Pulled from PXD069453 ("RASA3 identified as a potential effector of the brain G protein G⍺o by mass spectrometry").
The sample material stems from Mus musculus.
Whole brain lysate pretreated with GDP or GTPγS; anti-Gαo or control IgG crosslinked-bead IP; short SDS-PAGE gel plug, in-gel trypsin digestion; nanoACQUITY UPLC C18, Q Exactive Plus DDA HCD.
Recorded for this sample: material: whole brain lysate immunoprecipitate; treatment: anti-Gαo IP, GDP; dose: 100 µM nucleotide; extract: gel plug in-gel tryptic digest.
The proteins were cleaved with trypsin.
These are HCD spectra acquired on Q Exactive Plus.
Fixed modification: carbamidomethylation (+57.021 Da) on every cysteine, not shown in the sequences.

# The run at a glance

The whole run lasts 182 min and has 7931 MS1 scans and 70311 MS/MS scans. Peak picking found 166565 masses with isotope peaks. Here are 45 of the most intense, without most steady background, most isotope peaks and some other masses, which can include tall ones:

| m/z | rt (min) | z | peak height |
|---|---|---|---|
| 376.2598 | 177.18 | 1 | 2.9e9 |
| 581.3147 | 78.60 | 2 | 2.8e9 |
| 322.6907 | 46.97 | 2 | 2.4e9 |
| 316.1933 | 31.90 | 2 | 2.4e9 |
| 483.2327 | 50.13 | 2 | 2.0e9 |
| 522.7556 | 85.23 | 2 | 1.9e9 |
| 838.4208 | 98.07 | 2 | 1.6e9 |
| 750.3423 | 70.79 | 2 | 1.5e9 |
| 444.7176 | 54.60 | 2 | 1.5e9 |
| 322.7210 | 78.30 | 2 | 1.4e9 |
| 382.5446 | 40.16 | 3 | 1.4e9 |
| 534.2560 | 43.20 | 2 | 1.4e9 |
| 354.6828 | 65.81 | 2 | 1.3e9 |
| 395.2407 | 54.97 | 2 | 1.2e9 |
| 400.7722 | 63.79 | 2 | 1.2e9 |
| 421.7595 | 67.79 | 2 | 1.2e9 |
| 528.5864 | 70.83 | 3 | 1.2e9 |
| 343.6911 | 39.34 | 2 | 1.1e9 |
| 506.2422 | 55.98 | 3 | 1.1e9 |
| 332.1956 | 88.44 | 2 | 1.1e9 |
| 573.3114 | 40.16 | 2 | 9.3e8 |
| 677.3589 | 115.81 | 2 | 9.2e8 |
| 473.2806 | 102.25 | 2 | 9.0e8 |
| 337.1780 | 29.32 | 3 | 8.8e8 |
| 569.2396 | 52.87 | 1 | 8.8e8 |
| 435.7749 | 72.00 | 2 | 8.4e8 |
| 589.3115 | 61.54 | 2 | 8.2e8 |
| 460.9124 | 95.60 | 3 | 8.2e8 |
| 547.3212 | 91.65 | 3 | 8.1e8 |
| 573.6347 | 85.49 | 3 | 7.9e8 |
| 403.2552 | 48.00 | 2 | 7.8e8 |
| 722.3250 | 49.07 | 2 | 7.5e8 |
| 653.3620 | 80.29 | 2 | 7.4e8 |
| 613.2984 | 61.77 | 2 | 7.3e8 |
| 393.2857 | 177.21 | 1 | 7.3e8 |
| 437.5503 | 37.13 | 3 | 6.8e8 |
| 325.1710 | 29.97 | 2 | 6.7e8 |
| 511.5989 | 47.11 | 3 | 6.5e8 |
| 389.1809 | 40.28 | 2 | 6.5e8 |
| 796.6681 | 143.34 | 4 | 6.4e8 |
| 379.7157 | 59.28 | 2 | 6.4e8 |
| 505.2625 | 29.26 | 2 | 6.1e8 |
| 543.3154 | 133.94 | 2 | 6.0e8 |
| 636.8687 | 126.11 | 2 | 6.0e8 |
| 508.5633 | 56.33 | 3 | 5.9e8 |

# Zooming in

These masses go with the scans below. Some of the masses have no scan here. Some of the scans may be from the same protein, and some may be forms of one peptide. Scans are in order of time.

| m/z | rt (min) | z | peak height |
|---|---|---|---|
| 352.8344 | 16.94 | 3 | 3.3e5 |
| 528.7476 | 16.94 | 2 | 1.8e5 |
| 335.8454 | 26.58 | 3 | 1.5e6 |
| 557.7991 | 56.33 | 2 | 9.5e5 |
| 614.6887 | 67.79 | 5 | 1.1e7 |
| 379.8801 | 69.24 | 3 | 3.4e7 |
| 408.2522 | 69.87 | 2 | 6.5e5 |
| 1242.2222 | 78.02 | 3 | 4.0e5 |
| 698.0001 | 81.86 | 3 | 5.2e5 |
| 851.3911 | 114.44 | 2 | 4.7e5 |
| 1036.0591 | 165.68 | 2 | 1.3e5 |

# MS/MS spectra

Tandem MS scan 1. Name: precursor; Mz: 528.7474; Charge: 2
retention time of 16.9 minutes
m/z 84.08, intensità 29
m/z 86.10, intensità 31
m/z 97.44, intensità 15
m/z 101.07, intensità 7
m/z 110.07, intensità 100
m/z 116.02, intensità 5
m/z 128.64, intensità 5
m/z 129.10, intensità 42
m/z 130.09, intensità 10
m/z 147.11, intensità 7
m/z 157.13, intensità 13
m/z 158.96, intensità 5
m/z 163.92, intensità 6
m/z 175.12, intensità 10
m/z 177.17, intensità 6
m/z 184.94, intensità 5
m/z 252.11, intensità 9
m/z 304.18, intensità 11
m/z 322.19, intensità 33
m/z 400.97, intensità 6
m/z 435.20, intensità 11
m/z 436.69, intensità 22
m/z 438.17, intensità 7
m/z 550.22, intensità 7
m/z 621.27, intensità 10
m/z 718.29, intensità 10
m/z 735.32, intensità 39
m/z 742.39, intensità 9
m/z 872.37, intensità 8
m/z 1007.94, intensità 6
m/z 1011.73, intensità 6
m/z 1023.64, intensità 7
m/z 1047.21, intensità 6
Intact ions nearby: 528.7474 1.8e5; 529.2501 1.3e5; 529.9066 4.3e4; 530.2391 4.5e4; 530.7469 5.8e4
Proposed sequence: ALHNADCQK
Confidence: 99%
Source protein: Pleiotrophin (Ptn, P63089)
Interpreted peaks:
Imm-K-NH3: 84.08
Imm-L/I: 86.10
Imm-Q: 101.07
Imm-H: 110.07
y1-H2O: 129.10
y1-NH3: 130.09
y1: 147.11
a2: 157.13
int HN: 252.11
b3-H2O: 304.18
b3: 322.19
y3: 435.20
y7++: 436.69
int HNAD: 438.17
y4: 550.22
y5: 621.27
y6-NH3: 718.29
y6: 735.32
y7: 872.37

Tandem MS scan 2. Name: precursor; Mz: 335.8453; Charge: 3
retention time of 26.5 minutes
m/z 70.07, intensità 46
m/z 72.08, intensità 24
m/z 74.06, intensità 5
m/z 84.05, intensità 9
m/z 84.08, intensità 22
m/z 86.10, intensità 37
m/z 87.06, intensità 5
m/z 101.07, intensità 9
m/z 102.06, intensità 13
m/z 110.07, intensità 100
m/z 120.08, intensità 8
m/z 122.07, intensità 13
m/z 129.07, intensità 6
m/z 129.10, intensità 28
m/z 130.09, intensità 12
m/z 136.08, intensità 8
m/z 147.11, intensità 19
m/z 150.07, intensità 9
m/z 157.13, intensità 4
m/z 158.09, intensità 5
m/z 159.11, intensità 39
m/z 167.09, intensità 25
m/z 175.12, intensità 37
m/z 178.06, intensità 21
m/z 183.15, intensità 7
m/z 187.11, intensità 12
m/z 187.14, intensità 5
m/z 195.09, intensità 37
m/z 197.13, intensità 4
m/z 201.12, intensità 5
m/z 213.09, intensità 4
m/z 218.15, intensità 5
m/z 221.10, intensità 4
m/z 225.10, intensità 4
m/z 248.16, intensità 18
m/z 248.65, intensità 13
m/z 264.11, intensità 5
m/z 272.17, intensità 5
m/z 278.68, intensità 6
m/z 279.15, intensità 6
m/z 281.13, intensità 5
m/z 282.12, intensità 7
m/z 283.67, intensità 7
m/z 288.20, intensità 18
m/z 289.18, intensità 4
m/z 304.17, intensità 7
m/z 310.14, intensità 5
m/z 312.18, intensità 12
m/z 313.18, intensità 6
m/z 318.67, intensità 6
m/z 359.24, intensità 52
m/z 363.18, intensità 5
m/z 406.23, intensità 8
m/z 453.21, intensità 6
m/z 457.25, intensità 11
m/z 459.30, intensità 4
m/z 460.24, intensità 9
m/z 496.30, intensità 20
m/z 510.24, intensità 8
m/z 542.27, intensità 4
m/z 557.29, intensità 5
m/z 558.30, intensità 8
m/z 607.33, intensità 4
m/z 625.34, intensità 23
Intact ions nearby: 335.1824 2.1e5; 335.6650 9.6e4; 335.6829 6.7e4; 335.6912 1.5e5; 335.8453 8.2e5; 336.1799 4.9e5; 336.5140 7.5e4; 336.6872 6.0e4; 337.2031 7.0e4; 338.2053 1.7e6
Proposed sequence: GHSVEHALR
Confidence: 99%
Source protein: Heat shock 70 kDa protein 12A (Hspa12a, Q8K0U4)
Interpreted peaks:
Imm-V: 72.08
Imm-E-H2O: 84.05
Imm-L/I: 86.10
Imm-E: 102.06
Imm-H: 110.07
y1-NH3: 158.09
int SV-CO: 159.11
a2: 167.09
y1: 175.12
int SV: 187.11
b2: 195.09
int HS: 225.10
y4++: 248.65
b3-H2O: 264.11
b3: 282.12
y2: 288.20
y5-H2O++: 304.17
y5++: 313.18
y3: 359.24
b4-H2O: 363.18
y7++: 406.23
int HSVE: 453.21
y4: 496.30
b5: 510.24
y5-H2O: 607.33
y5: 625.34

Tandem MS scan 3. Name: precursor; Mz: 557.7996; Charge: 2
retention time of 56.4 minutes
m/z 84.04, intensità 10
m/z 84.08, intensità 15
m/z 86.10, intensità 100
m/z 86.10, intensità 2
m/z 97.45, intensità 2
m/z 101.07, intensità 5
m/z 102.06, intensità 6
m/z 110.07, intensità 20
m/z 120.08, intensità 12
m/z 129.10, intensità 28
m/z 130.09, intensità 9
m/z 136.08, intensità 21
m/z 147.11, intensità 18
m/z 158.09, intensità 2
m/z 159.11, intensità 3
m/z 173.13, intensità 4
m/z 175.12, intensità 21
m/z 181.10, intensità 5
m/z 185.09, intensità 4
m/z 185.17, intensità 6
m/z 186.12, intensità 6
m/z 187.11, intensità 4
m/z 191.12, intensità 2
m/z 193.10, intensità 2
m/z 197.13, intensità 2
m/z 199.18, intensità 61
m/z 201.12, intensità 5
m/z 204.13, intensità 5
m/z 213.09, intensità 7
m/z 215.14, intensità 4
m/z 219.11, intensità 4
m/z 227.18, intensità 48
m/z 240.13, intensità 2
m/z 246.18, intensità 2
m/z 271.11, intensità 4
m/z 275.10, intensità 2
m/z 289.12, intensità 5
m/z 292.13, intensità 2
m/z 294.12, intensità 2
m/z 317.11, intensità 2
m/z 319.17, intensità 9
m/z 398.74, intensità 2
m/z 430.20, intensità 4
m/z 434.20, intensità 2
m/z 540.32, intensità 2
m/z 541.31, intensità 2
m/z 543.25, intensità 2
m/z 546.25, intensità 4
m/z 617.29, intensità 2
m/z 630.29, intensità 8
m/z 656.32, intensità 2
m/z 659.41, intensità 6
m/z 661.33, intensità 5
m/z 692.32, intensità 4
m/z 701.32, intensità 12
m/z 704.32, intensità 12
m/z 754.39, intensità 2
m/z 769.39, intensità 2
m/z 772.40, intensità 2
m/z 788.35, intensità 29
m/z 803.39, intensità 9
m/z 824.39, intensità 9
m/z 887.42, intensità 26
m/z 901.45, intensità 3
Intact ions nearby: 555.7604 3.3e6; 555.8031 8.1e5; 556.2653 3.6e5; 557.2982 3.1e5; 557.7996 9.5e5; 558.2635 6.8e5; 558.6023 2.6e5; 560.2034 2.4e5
Proposed sequence: not identified

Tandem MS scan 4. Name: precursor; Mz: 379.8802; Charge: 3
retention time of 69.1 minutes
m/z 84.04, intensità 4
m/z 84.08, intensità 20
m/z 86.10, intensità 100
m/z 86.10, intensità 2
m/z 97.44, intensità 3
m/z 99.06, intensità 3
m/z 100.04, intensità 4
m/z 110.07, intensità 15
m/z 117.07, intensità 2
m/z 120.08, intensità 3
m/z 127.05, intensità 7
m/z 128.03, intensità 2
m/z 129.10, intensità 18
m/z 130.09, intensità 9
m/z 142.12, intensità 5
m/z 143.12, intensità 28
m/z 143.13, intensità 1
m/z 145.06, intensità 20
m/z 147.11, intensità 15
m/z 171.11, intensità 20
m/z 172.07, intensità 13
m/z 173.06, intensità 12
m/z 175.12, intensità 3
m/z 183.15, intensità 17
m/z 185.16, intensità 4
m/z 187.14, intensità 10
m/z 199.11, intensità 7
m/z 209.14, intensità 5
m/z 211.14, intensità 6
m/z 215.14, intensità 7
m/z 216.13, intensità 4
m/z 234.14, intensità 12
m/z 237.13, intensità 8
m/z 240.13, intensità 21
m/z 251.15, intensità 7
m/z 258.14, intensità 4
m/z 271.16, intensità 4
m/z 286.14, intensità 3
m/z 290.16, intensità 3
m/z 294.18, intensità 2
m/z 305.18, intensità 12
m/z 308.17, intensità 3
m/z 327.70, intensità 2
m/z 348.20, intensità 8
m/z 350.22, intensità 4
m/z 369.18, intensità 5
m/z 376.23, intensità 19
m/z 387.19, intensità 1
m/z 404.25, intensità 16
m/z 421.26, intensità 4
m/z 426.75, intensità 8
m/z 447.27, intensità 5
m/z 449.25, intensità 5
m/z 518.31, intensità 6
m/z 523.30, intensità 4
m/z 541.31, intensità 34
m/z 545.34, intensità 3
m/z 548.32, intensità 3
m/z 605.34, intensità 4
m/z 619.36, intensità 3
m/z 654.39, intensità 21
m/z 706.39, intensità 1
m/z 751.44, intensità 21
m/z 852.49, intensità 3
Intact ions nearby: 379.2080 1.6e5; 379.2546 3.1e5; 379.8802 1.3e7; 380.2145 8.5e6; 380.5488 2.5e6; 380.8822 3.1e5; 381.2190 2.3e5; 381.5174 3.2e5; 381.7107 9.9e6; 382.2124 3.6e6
Proposed sequence: none found

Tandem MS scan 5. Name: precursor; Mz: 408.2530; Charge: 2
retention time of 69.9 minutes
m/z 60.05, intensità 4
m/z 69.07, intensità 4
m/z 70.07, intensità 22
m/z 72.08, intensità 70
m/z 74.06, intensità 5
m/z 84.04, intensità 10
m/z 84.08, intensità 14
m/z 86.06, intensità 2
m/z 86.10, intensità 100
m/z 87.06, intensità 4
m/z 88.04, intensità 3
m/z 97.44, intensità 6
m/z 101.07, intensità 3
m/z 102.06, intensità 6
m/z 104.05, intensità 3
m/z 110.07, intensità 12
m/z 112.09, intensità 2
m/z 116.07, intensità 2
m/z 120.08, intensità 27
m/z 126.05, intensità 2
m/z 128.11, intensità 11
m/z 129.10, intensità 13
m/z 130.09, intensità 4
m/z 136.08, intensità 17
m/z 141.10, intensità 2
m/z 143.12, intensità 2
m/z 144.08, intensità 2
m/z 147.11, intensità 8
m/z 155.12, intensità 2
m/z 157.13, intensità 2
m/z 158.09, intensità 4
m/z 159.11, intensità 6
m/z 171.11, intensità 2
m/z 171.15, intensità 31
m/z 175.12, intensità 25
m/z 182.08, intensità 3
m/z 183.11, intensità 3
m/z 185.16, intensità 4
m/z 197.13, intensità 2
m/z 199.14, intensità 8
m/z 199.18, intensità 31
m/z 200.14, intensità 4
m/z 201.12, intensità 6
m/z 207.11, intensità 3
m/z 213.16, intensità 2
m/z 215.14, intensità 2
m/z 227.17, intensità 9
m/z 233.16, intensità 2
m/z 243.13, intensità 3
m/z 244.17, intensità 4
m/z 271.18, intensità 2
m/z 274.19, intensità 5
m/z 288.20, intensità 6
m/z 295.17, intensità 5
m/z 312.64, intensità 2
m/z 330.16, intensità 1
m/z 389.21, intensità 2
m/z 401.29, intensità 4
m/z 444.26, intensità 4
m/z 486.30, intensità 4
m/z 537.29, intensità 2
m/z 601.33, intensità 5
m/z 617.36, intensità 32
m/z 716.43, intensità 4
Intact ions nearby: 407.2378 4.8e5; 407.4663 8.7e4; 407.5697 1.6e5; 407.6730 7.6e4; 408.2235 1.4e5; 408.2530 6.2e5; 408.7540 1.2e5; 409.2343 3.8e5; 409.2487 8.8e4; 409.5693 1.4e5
Proposed sequence: VVSELLR
Confidence: 98%
Source protein: Dihydroxyacetone phosphate acyltransferase (Gnpat, P98192)
Interpreted peaks:
Imm-S: 60.05
Imm-V: 72.08
Imm-E-H2O: 84.04
Imm-L/I: 86.10
Imm-E: 102.06
Imm-R-NH3: 112.09
y1-NH3: 158.09
a2: 171.15
y1: 175.12
b2: 199.14
int LL-CO: 199.18
int EL-CO: 215.14
int LL: 227.17
int EL: 243.13
y2-NH3: 271.18
y2: 288.20
int SEL: 330.16
y3: 401.29
y5: 617.36
y6: 716.43

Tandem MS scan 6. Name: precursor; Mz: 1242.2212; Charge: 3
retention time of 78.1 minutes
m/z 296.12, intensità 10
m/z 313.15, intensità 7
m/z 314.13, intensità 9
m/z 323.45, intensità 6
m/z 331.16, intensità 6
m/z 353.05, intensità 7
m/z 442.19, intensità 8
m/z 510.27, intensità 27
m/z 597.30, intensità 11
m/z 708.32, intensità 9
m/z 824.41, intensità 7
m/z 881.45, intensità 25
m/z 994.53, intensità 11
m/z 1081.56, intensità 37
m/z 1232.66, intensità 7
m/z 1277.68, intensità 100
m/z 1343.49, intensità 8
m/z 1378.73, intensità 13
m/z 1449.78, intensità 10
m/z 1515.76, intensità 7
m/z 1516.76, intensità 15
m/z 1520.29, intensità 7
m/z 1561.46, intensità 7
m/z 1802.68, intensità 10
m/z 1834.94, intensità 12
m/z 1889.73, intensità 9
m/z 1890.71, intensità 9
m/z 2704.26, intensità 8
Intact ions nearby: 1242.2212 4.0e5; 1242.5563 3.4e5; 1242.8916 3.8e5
Proposed sequence: no reliable match

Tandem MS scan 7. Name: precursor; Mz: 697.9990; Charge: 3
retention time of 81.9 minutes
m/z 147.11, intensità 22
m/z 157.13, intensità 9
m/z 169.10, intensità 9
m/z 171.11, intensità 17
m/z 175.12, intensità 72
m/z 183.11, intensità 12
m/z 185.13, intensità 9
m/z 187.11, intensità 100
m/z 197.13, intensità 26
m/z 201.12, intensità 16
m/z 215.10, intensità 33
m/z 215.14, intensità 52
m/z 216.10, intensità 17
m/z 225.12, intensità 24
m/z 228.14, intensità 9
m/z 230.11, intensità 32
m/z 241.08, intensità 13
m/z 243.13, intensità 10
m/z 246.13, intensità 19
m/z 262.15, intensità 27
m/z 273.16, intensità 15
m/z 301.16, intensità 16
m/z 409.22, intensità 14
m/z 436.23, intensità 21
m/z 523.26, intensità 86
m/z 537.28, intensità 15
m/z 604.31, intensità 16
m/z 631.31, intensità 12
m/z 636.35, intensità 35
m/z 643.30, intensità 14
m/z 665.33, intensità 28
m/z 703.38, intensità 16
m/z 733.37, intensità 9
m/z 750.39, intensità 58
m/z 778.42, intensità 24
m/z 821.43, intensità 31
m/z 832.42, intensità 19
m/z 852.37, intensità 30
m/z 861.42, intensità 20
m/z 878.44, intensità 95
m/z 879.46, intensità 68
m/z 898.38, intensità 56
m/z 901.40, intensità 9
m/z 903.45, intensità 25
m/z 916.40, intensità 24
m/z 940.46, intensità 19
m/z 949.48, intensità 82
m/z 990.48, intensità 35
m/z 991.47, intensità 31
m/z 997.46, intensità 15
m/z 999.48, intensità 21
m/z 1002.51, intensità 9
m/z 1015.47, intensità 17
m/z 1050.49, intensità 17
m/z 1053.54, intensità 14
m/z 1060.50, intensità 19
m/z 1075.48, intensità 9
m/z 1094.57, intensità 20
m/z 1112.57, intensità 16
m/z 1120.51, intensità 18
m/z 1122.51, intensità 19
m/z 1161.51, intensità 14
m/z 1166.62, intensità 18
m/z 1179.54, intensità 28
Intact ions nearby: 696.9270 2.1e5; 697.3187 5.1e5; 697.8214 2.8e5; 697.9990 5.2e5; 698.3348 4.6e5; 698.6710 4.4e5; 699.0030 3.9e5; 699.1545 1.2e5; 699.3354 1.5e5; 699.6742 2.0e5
Proposed sequence: ELEEKDGDVQAGANLSFNR
Confidence: 90%
Source protein: Cytoplasmic dynein 1 intermediate chain 1 (Dync1i1, O88485)
Interpreted peaks:
y1: 175.12
int LS-H2O: 183.11
int DV-CO: 187.11
int LS: 201.12
int DV: 215.10
a2: 215.14
b2-H2O: 225.12
int VQ: 228.14
b2: 243.13
y3: 436.23
y4: 523.26
y5: 636.35
y6-NH3: 733.37
y6: 750.39
y7: 821.43
y8-NH3: 861.42
y8: 878.44
b8-H2O: 898.38
b8: 916.40
y9: 949.48
b9-H2O: 997.46
b9: 1015.47
y10-NH3: 1060.50

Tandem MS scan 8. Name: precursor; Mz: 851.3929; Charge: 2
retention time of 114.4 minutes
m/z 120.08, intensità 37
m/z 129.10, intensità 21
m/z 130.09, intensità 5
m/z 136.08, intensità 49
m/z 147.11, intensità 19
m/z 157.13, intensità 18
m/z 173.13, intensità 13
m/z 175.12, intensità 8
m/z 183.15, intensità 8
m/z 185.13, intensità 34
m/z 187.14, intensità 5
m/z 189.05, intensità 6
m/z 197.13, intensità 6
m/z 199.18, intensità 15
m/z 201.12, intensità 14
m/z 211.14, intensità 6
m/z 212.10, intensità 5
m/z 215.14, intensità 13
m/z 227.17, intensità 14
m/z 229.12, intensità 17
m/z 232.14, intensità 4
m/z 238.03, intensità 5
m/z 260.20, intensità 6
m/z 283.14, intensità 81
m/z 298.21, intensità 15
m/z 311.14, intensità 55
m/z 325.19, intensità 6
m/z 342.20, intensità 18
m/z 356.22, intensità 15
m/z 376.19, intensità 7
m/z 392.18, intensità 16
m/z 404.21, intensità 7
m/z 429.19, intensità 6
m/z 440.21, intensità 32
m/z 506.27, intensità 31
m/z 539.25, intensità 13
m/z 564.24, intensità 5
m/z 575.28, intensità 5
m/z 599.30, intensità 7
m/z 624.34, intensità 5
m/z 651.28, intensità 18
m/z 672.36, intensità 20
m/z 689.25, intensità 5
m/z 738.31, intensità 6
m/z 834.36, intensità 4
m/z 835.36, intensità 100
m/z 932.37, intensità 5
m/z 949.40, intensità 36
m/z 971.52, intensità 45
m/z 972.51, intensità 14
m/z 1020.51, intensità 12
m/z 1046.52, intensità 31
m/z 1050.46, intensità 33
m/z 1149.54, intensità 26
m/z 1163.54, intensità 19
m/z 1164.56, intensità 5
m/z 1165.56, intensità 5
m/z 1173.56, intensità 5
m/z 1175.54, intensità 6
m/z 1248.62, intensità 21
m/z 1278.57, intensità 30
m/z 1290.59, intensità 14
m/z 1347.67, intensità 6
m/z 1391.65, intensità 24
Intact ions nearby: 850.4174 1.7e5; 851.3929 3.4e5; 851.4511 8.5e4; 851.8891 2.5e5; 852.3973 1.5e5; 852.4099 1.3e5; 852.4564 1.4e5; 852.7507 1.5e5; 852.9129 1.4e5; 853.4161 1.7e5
Proposed sequence: FYLDLTNPSSCGAEK
Confidence: 99%
Source protein: Regulator of G-protein signaling 4 (Rgs4, Q5D078)
Interpreted peaks:
Imm-F: 120.08
y1-H2O: 129.10
y1-NH3: 130.09
Imm-Y: 136.08
y1: 147.11
int LT-CO: 187.14
int LT-H2O: 197.13
int LD-CO: 201.12
int NP: 212.10
int LT: 215.14
int LD: 229.12
a2: 283.14
b2: 311.14
int LDL: 342.20
int YLD: 392.18
y4: 404.21
b4: 539.25
y5: 564.24
y6: 651.28
y7: 738.31
y8: 835.36
y9-NH3: 932.37
y9: 949.40
y10: 1050.46
y11: 1163.54
y12: 1278.57
y13: 1391.65

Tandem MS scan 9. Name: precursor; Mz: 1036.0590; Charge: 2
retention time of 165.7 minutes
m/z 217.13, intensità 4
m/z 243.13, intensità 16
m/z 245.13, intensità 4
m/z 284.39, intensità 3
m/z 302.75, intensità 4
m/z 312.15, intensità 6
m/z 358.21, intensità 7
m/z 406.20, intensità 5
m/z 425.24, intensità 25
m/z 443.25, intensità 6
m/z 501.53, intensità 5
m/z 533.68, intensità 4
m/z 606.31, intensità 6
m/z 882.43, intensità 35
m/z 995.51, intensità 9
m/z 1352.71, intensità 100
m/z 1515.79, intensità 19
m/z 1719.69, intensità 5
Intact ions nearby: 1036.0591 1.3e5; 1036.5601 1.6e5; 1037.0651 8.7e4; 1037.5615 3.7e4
Proposed sequence: ELISLYPFLLPTSSSFTR
Confidence: 90%
Source protein: Transforming growth factor-beta receptor-associated protein 1 (Tgfbrap1, Q3UR70)
Interpreted peaks:
int PF-CO: 217.13
b2: 243.13
int PF: 245.13
int PFL: 358.21
b4-H2O: 425.24
b4: 443.25
y8: 882.43
y9: 995.51
y12: 1352.71
y13: 1515.79

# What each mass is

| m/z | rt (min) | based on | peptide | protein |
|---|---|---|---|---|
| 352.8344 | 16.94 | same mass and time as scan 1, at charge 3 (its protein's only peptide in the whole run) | ALHNADCQK | Ptn (rests on one peptide) |
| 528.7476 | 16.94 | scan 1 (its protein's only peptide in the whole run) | ALHNADCQK | Ptn (rests on one peptide) |
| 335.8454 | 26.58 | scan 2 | GHSVEHALR | Hspa12a |
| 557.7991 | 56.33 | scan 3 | unknown | - |
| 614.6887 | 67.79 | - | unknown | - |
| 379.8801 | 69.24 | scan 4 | unknown | - |
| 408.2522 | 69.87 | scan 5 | VVSELLR | Gnpat |
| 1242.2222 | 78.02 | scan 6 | unknown | - |
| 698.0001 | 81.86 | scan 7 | ELEEKDGDVQAGANLSFNR | Dync1i1 |
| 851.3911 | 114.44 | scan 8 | FYLDLTNPSSCGAEK | Rgs4 |
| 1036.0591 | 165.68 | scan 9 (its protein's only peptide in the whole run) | ELISLYPFLLPTSSSFTR | Tgfbrap1 (rests on one peptide) |